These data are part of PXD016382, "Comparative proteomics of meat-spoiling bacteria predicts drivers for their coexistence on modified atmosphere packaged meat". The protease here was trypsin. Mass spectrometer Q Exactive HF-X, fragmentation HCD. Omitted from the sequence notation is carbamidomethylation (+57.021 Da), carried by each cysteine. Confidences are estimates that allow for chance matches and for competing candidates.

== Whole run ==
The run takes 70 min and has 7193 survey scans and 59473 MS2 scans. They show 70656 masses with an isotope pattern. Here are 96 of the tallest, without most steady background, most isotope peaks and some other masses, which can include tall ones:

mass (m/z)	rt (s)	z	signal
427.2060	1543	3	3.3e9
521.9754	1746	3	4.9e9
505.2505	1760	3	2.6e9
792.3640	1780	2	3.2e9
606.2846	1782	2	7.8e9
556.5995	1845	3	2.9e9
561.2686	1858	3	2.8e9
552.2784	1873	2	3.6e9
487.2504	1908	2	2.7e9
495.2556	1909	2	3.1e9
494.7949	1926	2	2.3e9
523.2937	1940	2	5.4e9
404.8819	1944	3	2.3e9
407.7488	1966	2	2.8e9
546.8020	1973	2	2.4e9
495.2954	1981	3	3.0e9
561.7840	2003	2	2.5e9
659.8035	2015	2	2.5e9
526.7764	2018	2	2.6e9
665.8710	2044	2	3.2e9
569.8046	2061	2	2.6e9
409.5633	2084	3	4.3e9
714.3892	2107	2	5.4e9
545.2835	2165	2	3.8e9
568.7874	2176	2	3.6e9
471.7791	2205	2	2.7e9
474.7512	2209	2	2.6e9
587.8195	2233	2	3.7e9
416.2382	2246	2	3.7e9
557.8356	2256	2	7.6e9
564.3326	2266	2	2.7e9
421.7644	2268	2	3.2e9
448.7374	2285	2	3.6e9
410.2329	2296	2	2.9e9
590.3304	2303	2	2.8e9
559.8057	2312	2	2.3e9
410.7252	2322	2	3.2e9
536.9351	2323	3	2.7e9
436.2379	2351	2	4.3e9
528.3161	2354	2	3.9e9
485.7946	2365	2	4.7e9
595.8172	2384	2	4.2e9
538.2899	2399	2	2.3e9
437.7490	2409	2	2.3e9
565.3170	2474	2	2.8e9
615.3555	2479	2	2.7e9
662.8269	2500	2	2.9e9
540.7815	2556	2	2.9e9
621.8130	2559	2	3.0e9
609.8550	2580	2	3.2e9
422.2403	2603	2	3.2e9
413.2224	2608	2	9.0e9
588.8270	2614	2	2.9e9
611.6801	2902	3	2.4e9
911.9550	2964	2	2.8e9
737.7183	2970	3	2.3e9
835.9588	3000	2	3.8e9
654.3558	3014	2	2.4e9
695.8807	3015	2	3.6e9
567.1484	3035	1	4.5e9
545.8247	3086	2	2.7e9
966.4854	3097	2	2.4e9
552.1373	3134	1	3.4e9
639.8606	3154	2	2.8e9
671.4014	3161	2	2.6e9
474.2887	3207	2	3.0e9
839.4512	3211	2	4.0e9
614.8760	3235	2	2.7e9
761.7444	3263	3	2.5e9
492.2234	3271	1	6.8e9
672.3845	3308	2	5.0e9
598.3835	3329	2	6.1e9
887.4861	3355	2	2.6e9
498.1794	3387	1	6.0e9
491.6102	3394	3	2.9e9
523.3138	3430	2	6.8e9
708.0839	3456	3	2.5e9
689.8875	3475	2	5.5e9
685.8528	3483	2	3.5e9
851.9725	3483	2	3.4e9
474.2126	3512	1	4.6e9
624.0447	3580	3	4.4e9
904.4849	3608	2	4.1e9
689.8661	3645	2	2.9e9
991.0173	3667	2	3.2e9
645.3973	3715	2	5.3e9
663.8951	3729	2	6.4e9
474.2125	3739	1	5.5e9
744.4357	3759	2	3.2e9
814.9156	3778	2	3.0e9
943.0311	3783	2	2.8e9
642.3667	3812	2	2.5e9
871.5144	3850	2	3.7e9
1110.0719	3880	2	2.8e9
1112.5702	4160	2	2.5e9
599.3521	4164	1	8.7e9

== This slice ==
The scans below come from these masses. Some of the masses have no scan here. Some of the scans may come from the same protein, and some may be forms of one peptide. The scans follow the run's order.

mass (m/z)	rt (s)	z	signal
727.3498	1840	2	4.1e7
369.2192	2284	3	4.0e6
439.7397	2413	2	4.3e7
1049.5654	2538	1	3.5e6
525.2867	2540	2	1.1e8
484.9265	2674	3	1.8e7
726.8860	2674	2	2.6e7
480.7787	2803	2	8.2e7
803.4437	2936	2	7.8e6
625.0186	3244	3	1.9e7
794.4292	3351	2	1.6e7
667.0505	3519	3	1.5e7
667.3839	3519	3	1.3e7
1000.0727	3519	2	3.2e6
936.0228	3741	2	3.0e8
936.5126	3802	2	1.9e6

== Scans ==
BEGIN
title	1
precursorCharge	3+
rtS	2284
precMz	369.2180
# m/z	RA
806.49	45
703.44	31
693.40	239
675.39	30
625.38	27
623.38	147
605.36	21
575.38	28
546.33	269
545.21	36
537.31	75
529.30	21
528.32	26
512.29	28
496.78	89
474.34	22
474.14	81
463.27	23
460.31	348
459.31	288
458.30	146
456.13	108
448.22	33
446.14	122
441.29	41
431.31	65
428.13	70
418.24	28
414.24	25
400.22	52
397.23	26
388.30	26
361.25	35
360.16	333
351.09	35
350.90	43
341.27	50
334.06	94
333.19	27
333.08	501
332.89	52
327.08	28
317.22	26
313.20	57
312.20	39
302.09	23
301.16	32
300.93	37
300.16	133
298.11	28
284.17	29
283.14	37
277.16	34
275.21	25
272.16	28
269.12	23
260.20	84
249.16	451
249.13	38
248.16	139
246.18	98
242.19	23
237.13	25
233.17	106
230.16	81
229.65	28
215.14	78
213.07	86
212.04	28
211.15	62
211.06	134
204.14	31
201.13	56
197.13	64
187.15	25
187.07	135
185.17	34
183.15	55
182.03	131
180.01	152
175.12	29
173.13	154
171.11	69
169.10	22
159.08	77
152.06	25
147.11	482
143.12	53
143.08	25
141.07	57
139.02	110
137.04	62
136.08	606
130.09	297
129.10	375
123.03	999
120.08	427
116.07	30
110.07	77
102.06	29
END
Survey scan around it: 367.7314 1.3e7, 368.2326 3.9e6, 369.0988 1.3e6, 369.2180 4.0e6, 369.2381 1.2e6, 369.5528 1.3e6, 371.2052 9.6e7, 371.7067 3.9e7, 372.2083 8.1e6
Fragment assignments: 147.11 = y1 | 246.18 = y2 | 431.31 = y4 | 546.33 = y5 | 693.40 = y6 | 806.49 = y7 | 496.78 = y9^2 | 171.11 = b2 | 300.16 = b3 | 129.10 = y1-H2O | 130.09 = y1-NH3 | 143.12 = a2 | 272.16 = a3 | 301.16 = internal N[Deamidated]GK | 400.22 = internal N[Deamidated]GKV | 448.22 = internal FN[Deamidated]GK | 102.06 = E immonium | 120.08 = F immonium
Hits:
1. IGEIFN[Deamidated]GKVK [firm, 99%]
Source protein: Polyribonucleotide nucleotidyltransferase (pnp, A0AAW8RAW8)

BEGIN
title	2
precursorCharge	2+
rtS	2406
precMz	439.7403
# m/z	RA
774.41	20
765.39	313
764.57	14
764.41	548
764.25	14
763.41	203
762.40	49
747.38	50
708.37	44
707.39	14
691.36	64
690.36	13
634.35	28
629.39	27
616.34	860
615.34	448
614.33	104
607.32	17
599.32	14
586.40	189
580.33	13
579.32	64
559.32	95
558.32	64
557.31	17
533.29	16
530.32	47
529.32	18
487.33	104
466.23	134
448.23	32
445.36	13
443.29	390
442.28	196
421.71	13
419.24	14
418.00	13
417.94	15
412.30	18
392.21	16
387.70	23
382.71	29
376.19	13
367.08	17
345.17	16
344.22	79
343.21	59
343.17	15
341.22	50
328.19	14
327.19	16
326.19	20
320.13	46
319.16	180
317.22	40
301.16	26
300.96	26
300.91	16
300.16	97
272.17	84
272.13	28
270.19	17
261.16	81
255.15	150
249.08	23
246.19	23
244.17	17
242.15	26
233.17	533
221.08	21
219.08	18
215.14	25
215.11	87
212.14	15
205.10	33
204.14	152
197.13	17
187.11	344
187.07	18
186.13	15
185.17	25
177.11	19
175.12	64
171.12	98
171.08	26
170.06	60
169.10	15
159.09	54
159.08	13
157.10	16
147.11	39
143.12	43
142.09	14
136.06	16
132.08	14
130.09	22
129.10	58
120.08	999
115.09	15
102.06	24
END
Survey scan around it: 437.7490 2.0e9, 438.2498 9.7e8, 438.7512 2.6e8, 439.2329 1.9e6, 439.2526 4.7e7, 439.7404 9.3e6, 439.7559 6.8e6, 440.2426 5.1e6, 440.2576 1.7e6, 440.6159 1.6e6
Against scan 1, the neutral mass is about 227.17 Da lighter. Shared peaks include scan 1's b2, b3 and y1. Shifted by that mass: scan 1's y4 to 204.14 (y2 here), y5 to 319.16 (y3 here), y6 to 466.23 (y4 here), y7 to 579.32 (y5 here).
Fragment assignments: 147.11 = y1 | 204.14 = y2 | 319.16 = y3 | 466.23 = y4 | 579.32 = y5 | 708.37 = y6 | 765.39 = y7 | 171.12 = b2 | 300.16 = b3 | 129.10 = y1-H2O | 130.09 = y1-NH3 | 186.13 = y2-H2O | 187.11 = y2-NH3 | 448.23 = y4-H2O | 690.36 = y6-H2O | 747.38 = y7-H2O | 143.12 = a2 | 320.13 = internal FN[Deamidated]G | 376.19 = internal IFN[Deamidated] | 102.06 = E immonium | 120.08 = F immonium
Hits:
1. IGEIFN[Deamidated]GK [firm, 99%]
Source protein: Polyribonucleotide nucleotidyltransferase (pnp, A0AAW8RAW8)

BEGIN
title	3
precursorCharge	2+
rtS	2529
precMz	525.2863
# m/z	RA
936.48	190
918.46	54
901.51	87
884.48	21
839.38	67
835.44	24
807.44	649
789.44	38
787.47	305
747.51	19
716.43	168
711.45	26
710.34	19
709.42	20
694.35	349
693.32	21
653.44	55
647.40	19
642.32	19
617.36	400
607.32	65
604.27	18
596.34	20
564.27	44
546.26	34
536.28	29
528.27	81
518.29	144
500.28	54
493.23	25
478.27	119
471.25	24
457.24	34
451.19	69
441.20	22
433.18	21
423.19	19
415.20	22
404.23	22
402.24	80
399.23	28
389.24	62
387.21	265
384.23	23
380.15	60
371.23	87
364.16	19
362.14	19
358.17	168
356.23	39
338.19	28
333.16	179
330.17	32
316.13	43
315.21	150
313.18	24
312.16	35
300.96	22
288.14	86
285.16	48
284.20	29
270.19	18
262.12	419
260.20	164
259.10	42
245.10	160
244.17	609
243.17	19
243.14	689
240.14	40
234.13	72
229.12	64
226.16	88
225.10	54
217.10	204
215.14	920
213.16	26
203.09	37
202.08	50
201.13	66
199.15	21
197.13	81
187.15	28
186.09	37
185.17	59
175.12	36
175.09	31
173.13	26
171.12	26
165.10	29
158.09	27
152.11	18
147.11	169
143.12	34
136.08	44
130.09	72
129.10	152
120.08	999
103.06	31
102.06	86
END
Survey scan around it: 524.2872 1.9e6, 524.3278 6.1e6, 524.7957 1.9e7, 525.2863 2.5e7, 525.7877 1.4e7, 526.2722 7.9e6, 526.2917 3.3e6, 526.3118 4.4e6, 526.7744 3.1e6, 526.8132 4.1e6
Fragment assignments: 147.11 = y1 | 244.17 = y2 | 315.21 = y3 | 478.27 = y4 | 607.32 = y5 | 694.35 = y6 | 807.44 = y7 | 936.48 = y8 | 243.14 = b2 | 356.23 = b3 | 129.10 = y1-H2O | 130.09 = y1-NH3 | 226.16 = y2-H2O | 918.46 = y8-H2O | 215.14 = a2 | 312.16 = internal ELS-H2O | 330.17 = internal ELS | 362.14 = internal SEY-H2O | 364.16 = internal EYA | 380.15 = internal SEY | 451.19 = internal SEYA | 493.23 = internal LSEY | 102.06 = E immonium | 136.08 = Y immonium
Hits:
1. LELSEYAPK [firm, 99%]
Source protein: Polyribonucleotide nucleotidyltransferase (pnp, A0AAW8RAW8)

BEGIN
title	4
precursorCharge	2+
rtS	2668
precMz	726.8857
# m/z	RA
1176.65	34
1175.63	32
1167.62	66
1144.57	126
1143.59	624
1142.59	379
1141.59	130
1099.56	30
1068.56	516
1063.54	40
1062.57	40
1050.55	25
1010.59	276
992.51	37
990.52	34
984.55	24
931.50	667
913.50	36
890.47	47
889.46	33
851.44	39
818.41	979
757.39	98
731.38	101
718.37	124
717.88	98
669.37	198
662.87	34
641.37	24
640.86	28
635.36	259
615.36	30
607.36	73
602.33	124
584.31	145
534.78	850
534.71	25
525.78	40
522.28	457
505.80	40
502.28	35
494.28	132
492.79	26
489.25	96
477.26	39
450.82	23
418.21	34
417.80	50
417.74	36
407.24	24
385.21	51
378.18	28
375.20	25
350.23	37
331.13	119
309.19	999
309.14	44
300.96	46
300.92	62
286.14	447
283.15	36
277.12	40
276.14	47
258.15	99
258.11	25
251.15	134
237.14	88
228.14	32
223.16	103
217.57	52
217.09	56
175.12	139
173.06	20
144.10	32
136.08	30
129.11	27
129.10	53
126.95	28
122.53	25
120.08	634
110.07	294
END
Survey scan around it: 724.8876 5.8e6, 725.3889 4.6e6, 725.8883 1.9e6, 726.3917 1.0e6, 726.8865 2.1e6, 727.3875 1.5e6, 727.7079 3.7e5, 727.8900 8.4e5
Fragment assignments: 175.12 = y1 | 418.21 = y3 | 489.25 = y4 | 602.33 = y5 | 731.38 = y6 | 818.41 = y7 | 931.50 = y8 | 1068.56 = y9 | 534.78 = y9^2 | 584.31 = y10^2 | 640.86 = y11^2 | 669.37 = y12^2 | 173.06 = b2 | 286.14 = b3 | 385.21 = b4 | 522.28 = b5 | 635.36 = b6 | 851.44 = b8 | 1050.55 = y9-H2O | 525.78 = y9-H2O^2 | 258.15 = a3 | 494.28 = a5 | 607.36 = a6 | 717.88 = p-H2O^2 | 718.37 = p-NH3^2 | 223.16 = internal HI-CO | 237.14 = internal VH | 251.15 = internal HI | 350.23 = internal LVH | 407.24 = internal GLVH | 110.07 = H immonium | 129.11 = R immonium
Hits:
1. DGLVHISELANER [firm, 99%]
Source protein: Polyribonucleotide nucleotidyltransferase (pnp, A0AAW8RAW8)
Likely interfering peptide: SENLPANLIQAQR, charge 2, m/z 727.40; its peaks: 217.09 = b2 | 331.13 = b3 | 502.28 = y4 | 615.36 = y5 | 1010.59 = y9

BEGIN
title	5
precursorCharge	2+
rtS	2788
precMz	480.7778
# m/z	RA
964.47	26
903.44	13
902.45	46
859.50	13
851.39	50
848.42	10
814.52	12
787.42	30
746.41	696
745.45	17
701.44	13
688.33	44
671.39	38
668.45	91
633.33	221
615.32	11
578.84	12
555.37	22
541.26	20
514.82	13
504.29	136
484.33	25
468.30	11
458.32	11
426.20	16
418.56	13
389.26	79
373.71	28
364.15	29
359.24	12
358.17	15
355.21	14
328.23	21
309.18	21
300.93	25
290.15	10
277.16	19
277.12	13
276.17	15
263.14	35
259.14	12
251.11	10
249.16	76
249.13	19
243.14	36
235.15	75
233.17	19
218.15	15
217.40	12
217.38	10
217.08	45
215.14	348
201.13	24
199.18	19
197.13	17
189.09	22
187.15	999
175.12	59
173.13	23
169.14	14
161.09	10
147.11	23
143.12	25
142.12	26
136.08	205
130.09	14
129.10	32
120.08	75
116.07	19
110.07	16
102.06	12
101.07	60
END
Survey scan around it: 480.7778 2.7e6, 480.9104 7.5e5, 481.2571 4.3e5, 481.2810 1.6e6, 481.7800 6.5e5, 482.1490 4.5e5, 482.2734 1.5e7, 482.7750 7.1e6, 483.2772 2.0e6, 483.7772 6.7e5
Fragment assignments: 175.12 = y1 | 276.17 = y2 | 389.26 = y3 | 504.29 = y4 | 633.33 = y5 | 746.41 = y6 | 373.71 = y6^2 | 859.50 = y7 | 215.14 = b2 | 328.23 = b3 | 259.14 = y2-NH3 | 615.32 = y5-H2O | 197.13 = b2-H2O | 187.15 = a2 | 243.14 = internal IE | 358.17 = internal IED | 102.06 = E immonium
Hits:
1. TIIEDLTR [firm, 99%]
Source protein: Polyribonucleotide nucleotidyltransferase (pnp, A0AAW8RAW8)

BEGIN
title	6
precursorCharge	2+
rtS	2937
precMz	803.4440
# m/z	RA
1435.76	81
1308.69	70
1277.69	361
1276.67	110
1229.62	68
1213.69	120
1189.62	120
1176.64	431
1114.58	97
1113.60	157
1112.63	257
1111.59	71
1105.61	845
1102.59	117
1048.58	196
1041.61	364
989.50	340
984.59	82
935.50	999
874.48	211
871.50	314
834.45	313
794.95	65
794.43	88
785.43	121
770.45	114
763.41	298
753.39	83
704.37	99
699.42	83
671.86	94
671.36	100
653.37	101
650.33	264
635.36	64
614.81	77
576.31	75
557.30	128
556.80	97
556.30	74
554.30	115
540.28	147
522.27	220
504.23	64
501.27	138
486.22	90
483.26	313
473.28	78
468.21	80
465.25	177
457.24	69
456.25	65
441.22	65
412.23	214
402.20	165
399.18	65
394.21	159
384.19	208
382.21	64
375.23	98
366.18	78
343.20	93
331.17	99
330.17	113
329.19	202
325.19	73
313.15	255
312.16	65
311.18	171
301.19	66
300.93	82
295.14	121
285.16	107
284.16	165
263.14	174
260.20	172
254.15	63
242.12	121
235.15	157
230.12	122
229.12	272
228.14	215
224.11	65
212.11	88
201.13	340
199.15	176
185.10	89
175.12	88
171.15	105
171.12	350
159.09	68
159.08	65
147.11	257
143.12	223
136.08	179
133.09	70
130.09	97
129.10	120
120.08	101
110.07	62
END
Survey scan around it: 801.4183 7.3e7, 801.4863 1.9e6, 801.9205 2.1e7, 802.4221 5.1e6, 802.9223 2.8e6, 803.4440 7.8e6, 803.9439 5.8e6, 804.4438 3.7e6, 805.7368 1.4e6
Fragment assignments: 147.11 = y1 | 260.20 = y2 | 375.23 = y3 | 522.27 = y4 | 650.33 = y5 | 763.41 = y6 | 834.45 = y7 | 935.50 = y8 | 1048.58 = y9 | 1105.61 = y10 | 1176.64 = y11 | 1277.69 = y12 | 1435.76 = y14 | 171.12 = b2 | 228.14 = b3 | 329.19 = b4 | 501.27 = b6 | 129.10 = y1-H2O | 130.09 = y1-NH3 | 699.42 = y6-CH4SO | 770.45 = y7-CH4SO | 871.50 = y8-CH4SO | 1041.61 = y10-CH4SO | 1213.69 = y12-CH4SO | 311.18 = b4-H2O | 412.23 = b5-H2O | 483.26 = b6-H2O | 540.28 = b7-H2O | 653.37 = b8-H2O | 143.12 = a2 | 301.19 = a4 | 473.28 = a6 | 794.43 = p-H2O^2 | 159.08 = internal GT | 212.11 = internal AGT-H2O | 230.12 = internal AGT | 331.17 = internal AGTT | 343.20 = internal TAGI
Hits:
1. VAGTTAGITALQM[Oxidation]DIK [firm, 99%]
Source protein: Polyribonucleotide nucleotidyltransferase (pnp, A0AAW8RAW8)
Likely interfering peptide: DLTSSIDGLQNSEVK, charge 2, m/z 803.41; its peaks: 229.12 = b2 | 330.17 = b3 | 576.31 = y5 | 704.37 = y6 | 874.48 = y8 | 989.50 = y9 | 1102.59 = y10 | 1189.62 = y11

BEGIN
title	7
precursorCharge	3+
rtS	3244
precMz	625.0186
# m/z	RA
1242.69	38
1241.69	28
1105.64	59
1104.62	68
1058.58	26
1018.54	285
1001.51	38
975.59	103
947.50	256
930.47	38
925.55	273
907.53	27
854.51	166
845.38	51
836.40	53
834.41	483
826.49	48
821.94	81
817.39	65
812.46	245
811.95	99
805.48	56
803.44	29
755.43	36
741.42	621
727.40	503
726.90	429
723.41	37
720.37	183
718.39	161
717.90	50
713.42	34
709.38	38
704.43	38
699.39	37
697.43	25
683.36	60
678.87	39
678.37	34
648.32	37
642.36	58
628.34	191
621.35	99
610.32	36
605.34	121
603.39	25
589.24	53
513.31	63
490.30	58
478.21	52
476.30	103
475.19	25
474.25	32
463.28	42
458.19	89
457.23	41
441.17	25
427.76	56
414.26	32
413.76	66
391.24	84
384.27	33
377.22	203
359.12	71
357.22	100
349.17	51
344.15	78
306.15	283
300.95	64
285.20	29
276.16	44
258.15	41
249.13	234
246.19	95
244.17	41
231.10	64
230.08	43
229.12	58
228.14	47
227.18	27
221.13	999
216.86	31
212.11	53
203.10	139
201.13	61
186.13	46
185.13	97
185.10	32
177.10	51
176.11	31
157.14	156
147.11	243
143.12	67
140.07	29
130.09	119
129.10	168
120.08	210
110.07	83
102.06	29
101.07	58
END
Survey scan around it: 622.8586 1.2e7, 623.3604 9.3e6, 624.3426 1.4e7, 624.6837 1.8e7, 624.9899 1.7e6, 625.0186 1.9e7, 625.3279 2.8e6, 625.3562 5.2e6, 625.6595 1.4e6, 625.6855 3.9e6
Fragment assignments: 147.11 = y1 | 246.19 = y2 | 377.22 = y3 | 476.30 = y4 | 605.34 = y5 | 720.37 = y6 | 834.41 = y7 | 947.50 = y8 | 474.25 = y8^2 | 1018.54 = y9 | 285.20 = b3 | 384.27 = b4 | 513.31 = b5 | 628.34 = b6 | 741.42 = b7 | 854.51 = b8 | 427.76 = b8^2 | 925.55 = b9 | 463.28 = b9^2 | 130.09 = y1-NH3 | 817.39 = y7-NH3 | 930.47 = y8-NH3 | 1001.51 = y9-NH3 | 610.32 = b6-H2O | 723.41 = b7-H2O | 907.53 = b9-H2O | 129.10 = a2 | 344.15 = internal VED | 357.22 = internal KVE | 359.12 = internal NDE | 457.23 = internal VEDI | 458.19 = internal NDEV | 475.19 = internal DEVM | 102.06 = E immonium
Hits:
1. VGKVEDILALNDEVMVK selected as M+1 [firm, 99%]
Source protein: Polyribonucleotide nucleotidyltransferase (pnp, A0AAW8RAW8)

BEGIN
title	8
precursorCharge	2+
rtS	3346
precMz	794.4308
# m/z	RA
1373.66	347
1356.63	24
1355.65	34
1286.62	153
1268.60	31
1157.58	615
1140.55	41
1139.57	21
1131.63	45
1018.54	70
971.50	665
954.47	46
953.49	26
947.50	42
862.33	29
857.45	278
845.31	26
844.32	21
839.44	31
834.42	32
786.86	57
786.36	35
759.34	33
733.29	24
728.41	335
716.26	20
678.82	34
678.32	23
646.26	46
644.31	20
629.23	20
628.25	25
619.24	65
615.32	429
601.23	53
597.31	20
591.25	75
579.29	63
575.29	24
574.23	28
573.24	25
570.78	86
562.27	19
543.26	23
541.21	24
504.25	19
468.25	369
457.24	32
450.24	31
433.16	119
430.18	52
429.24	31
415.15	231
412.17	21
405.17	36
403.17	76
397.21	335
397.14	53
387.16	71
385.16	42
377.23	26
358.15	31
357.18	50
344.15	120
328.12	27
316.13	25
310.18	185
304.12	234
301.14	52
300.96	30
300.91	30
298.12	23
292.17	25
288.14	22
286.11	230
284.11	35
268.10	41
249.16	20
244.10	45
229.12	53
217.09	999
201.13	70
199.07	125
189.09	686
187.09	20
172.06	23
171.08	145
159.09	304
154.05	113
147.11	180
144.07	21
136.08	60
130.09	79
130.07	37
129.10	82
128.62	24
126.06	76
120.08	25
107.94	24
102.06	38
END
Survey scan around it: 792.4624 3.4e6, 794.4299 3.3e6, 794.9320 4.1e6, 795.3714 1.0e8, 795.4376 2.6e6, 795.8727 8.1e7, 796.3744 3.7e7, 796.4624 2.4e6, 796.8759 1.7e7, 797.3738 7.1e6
Fragment assignments: 147.11 = y1 | 377.23 = y3 | 834.42 = y7 | 947.50 = y8 | 1018.54 = y9 | 1131.63 = y10 | 229.12 = b2 | 344.15 = b3 | 457.24 = b4 | 129.10 = y1-H2O | 130.09 = y1-NH3 | 201.13 = a2 | 429.24 = a4 | 102.06 = E immonium
Hits:
1. VEDILALNDEVMVK [good, 90%]
Source protein: Polyribonucleotide nucleotidyltransferase (pnp, A0AAW8RAW8)
Likely interfering peptide: SESEWNELFASYK, charge 2, m/z 795.37; its peaks: 217.09 = b2 | 304.12 = b3 | 310.18 = y2 | 397.21 = y3 | 433.16 = b4 | 468.25 = y4 | 615.32 = y5 | 619.24 = b5 | 728.41 = y6 | 733.29 = b6 | 857.45 = y7 | 862.33 = b7 | 971.50 = y8 | 1157.58 = y9 | 1286.62 = y10 | 1373.66 = y11

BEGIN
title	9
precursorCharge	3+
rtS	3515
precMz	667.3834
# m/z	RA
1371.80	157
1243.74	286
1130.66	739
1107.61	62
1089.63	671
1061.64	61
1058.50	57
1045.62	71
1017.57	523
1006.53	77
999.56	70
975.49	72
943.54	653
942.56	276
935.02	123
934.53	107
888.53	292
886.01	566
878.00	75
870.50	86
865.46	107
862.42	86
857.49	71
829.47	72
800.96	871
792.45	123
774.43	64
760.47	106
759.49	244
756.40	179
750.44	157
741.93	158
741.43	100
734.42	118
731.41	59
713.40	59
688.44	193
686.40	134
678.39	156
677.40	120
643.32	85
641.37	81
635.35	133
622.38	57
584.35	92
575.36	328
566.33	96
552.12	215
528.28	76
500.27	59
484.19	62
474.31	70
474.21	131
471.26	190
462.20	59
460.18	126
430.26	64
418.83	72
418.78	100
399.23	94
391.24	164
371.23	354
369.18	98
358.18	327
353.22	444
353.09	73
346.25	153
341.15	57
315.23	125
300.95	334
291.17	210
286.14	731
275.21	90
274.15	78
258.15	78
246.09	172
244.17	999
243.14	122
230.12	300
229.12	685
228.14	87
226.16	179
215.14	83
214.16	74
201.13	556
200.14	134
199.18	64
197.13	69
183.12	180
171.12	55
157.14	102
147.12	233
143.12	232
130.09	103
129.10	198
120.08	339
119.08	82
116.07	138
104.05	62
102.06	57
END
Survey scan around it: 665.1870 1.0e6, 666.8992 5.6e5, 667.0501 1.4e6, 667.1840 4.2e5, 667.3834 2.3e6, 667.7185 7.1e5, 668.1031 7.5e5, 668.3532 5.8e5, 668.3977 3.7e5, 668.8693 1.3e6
Fragment assignments: 147.12 = y1 | 275.21 = y2 | 346.25 = y3 | 474.31 = y4 | 575.36 = y5 | 688.44 = y6 | 759.49 = y7 | 888.53 = y8 | 1017.57 = y9 | 1130.66 = y10 | 1243.74 = y11 | 622.38 = y11^2 | 1371.80 = y12 | 686.40 = y12^2 | 750.44 = y13^2 | 800.96 = y14^2 | 886.01 = y16^2 | 943.54 = y17^2 | 229.12 = b2 | 286.14 = b3 | 399.23 = b4 | 500.27 = b5 | 756.40 = b7 | 129.10 = y1-H2O | 130.09 = y1-NH3 | 999.56 = y9-H2O | 677.40 = y12-H2O^2 | 741.43 = y13-H2O^2 | 741.93 = y13-NH3^2 | 792.45 = y14-NH3^2 | 934.53 = y17-H2O^2 | 935.02 = y17-NH3^2 | 201.13 = a2 | 258.15 = a3 | 371.23 = a4 | 143.12 = internal GI-CO | 171.12 = internal GI | 197.13 = internal IT-H2O | 200.14 = internal AK | 215.14 = internal IT | 230.12 = internal TQ | 243.14 = internal LE | 358.18 = internal TQQ | 471.26 = internal ITQQ | 102.06 = E immonium
Hits:
1. IDGITQQILEEALTQAKK selected as M+1 [firm, 99%]
Source protein: Polyribonucleotide nucleotidyltransferase (pnp, A0AAW8RAW8)

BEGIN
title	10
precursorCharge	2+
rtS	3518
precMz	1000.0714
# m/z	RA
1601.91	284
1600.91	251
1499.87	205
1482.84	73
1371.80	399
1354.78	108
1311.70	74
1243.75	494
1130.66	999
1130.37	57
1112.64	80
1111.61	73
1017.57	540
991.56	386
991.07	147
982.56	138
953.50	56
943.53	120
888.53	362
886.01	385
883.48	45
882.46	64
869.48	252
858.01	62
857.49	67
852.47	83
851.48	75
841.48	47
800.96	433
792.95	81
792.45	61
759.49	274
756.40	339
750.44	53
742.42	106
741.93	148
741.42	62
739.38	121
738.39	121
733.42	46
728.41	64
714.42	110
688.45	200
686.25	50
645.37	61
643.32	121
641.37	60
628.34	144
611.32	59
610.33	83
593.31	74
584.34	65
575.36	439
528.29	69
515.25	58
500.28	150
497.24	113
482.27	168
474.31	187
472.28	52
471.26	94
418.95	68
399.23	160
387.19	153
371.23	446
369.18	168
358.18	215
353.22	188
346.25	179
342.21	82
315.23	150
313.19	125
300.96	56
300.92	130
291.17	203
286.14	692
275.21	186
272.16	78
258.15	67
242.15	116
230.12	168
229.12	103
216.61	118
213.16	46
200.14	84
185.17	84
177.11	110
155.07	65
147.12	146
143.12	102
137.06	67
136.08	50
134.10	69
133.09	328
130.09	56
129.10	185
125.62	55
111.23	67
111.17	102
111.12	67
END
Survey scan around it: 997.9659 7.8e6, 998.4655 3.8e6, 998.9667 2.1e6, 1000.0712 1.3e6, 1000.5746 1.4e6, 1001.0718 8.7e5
Fragment assignments: 147.12 = y1 | 275.21 = y2 | 346.25 = y3 | 474.31 = y4 | 575.36 = y5 | 688.45 = y6 | 759.49 = y7 | 888.53 = y8 | 1017.57 = y9 | 1130.66 = y10 | 1243.75 = y11 | 1371.80 = y12 | 1499.87 = y13 | 750.44 = y13^2 | 1600.91 = y14 | 800.96 = y14^2 | 886.01 = y16^2 | 943.53 = y17^2 | 229.12 = b2 | 286.14 = b3 | 399.23 = b4 | 500.28 = b5 | 628.34 = b6 | 756.40 = b7 | 869.48 = b8 | 982.56 = b9 | 1111.61 = b10 | 1311.70 = b12 | 129.10 = y1-H2O | 130.09 = y1-NH3 | 1112.64 = y10-H2O | 1354.78 = y12-NH3 | 1482.84 = y13-NH3 | 741.42 = y13-H2O^2 | 741.93 = y13-NH3^2 | 792.45 = y14-NH3^2 | 482.27 = b5-H2O | 610.33 = b6-H2O | 611.32 = b6-NH3 | 738.39 = b7-H2O | 739.38 = b7-NH3 | 851.48 = b8-H2O | 258.15 = a3 | 371.23 = a4 | 472.28 = a5 | 991.07 = p-H2O^2 | 991.56 = p-NH3^2 | 200.14 = internal AK | 230.12 = internal TQ | 242.15 = internal QI | 272.16 = internal GIT | 358.18 = internal TQQ | 387.19 = internal DGIT | 471.26 = internal ITQQ | 792.95 = y14-NH3^2 M+1 | 1601.91 = y14 M+1
Hits:
1. IDGITQQILEEALTQAKK [firm, 99%]
Source protein: Polyribonucleotide nucleotidyltransferase (pnp, A0AAW8RAW8)

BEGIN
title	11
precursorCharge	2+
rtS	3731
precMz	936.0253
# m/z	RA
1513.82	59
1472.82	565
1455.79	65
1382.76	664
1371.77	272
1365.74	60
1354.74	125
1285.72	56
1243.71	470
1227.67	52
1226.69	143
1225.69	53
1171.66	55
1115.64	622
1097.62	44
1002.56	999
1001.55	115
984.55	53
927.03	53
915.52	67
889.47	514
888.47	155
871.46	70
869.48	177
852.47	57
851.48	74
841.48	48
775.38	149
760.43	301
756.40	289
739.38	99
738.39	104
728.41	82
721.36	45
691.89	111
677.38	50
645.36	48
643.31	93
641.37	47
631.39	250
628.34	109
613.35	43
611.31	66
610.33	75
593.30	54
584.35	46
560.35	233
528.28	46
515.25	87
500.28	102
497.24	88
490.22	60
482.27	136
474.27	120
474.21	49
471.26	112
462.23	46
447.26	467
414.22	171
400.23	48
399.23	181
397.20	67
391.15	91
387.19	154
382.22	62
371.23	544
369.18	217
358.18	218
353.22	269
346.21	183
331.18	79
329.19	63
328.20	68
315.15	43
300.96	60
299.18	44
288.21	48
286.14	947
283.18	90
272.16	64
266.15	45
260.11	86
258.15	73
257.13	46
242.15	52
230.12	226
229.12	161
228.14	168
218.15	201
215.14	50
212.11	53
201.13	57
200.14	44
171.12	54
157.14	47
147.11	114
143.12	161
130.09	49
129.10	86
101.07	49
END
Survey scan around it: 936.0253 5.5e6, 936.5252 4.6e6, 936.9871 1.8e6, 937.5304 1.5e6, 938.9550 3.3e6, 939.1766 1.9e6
Relative to scan 10, this peptide measures about 128.09 Da lighter. The peaks in common include that scan's b2, b3, b4, b5, b6, b7, b8 and y1. Moved by the same mass: scan 10's y3 to 218.15 (y2 here), y4 to 346.21 (y3 here), y5 to 447.26 (y4 here), y6 to 560.35 (y5 here), y7 to 631.39 (y6 here).
Fragment assignments: 147.11 = y1 | 218.15 = y2 | 346.21 = y3 | 447.26 = y4 | 560.35 = y5 | 631.39 = y6 | 760.43 = y7 | 889.47 = y8 | 1002.56 = y9 | 1115.64 = y10 | 1243.71 = y11 | 1371.77 = y12 | 1472.82 = y13 | 229.12 = b2 | 286.14 = b3 | 399.23 = b4 | 500.28 = b5 | 628.34 = b6 | 756.40 = b7 | 869.48 = b8 | 129.10 = y1-H2O | 130.09 = y1-NH3 | 200.14 = y2-H2O | 328.20 = y3-H2O | 329.19 = y3-NH3 | 871.46 = y8-H2O | 984.55 = y9-H2O | 1225.69 = y11-H2O | 1226.69 = y11-NH3 | 613.35 = y11-H2O^2 | 1354.74 = y12-NH3 | 677.38 = y12-H2O^2 | 1455.79 = y13-NH3 | 482.27 = b5-H2O | 610.33 = b6-H2O | 611.31 = b6-NH3 | 738.39 = b7-H2O | 739.38 = b7-NH3 | 851.48 = b8-H2O | 201.13 = a2 | 258.15 = a3 | 371.23 = a4 | 728.41 = a7 | 143.12 = internal GI-CO | 171.12 = internal GI | 212.11 = internal TQ-H2O | 215.14 = internal IT | 230.12 = internal TQ | 242.15 = internal QI | 257.13 = internal QQ | 272.16 = internal GIT | 358.18 = internal TQQ | 387.19 = internal DGIT | 400.23 = internal GITQ | 471.26 = internal ITQQ | 101.07 = Q immonium
Hits:
1. IDGITQQILEEALTQAK [firm, 99%]
Source protein: Polyribonucleotide nucleotidyltransferase (pnp, A0AAW8RAW8)
Likely interfering peptide: VGAMMPNGLIIWDGELR, charge 2, m/z 936.49; its peaks: 228.14 = b3 | 288.21 = y2 | 474.27 = y4 | 490.22 = b5 | 775.38 = y6 | 888.47 = y7 | 1001.55 = y8 | 1171.66 = y10 | 1382.76 = y12

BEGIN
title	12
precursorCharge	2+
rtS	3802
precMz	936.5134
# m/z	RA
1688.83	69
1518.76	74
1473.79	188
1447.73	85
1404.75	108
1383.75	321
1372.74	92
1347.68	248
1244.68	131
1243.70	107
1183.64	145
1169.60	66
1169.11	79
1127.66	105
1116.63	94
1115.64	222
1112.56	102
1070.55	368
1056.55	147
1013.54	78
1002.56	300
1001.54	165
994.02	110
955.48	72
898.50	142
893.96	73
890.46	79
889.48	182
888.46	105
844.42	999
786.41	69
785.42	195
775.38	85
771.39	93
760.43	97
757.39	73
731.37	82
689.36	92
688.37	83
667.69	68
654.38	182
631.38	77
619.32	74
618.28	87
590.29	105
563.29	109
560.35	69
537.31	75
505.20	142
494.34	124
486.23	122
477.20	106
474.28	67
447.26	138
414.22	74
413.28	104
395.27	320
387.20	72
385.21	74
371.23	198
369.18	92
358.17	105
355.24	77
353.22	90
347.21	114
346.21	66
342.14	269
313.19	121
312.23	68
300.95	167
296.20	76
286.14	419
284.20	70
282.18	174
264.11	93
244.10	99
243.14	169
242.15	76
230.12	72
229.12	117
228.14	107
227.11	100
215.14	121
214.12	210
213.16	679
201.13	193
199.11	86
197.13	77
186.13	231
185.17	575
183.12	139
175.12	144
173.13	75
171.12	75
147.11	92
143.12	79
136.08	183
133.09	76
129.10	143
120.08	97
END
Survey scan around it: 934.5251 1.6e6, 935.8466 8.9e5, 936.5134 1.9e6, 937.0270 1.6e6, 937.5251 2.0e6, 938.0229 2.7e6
Relative to scan 11, this peptide measures about 0.98 Da heavier. Recurring here: scan 11's y3, y4, y5, y6, y7, y8, y9 and y10. Shifted by that mass: scan 11's b7 to 757.39, y11 to 1244.68, y12 to 1372.74, y13 to 1473.79.
Fragment assignments: 147.11 = y1 | 346.21 = y3 | 447.26 = y4 | 560.35 = y5 | 631.38 = y6 | 760.43 = y7 | 889.48 = y8 | 1002.56 = y9 | 1115.64 = y10 | 1244.68 = y11 | 1372.74 = y12 | 1473.79 = y13 | 229.12 = b2 | 286.14 = b3 | 757.39 = b7 | 129.10 = y1-H2O | 785.42 = y14-NH3^2 | 201.13 = a2
Hits:
1. IDGITQQ[Deamidated]ILEEALTQAK [fair, 80%]
2. IDGITQ[Deamidated]QILEEALTQAK [speculative, 20%]
Positional isomers that this scan does not fully resolve.
Source protein: Polyribonucleotide nucleotidyltransferase (pnp, A0AAW8RAW8)

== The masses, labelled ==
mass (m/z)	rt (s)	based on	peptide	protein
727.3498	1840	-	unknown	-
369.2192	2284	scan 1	IGEIFN[Deamidated]GKVK	pnp
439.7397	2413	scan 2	IGEIFN[Deamidated]GK	pnp
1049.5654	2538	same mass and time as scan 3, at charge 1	LELSEYAPK	pnp
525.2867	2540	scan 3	LELSEYAPK	pnp
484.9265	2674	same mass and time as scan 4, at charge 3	DGLVHISELANER	pnp
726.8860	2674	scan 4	DGLVHISELANER	pnp
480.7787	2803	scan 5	TIIEDLTR	pnp
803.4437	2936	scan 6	VAGTTAGITALQM[Oxidation]DIK	pnp
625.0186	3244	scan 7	VGKVEDILALNDEVMVK selected as M+1	pnp
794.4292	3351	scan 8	VEDILALNDEVMVK	pnp
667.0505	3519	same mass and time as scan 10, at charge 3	IDGITQQILEEALTQAKK	pnp
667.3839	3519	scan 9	IDGITQQILEEALTQAKK selected as M+1	pnp
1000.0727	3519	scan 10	IDGITQQILEEALTQAKK	pnp
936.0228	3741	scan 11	IDGITQQILEEALTQAK	pnp
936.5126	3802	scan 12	IDGITQQ[Deamidated]ILEEALTQAK (site uncertain)	pnp

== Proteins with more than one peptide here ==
- Scans 1, 2, 3, 4, 5, 6, 7, 8, 9, 10, 11 and 12: 10 peptides of Polyribonucleotide nucleotidyltransferase (pnp, A0AAW8RAW8). These scans cover residues 499-532, 550-558, 614-621, 625-634 and 650-679 of its 710 residues.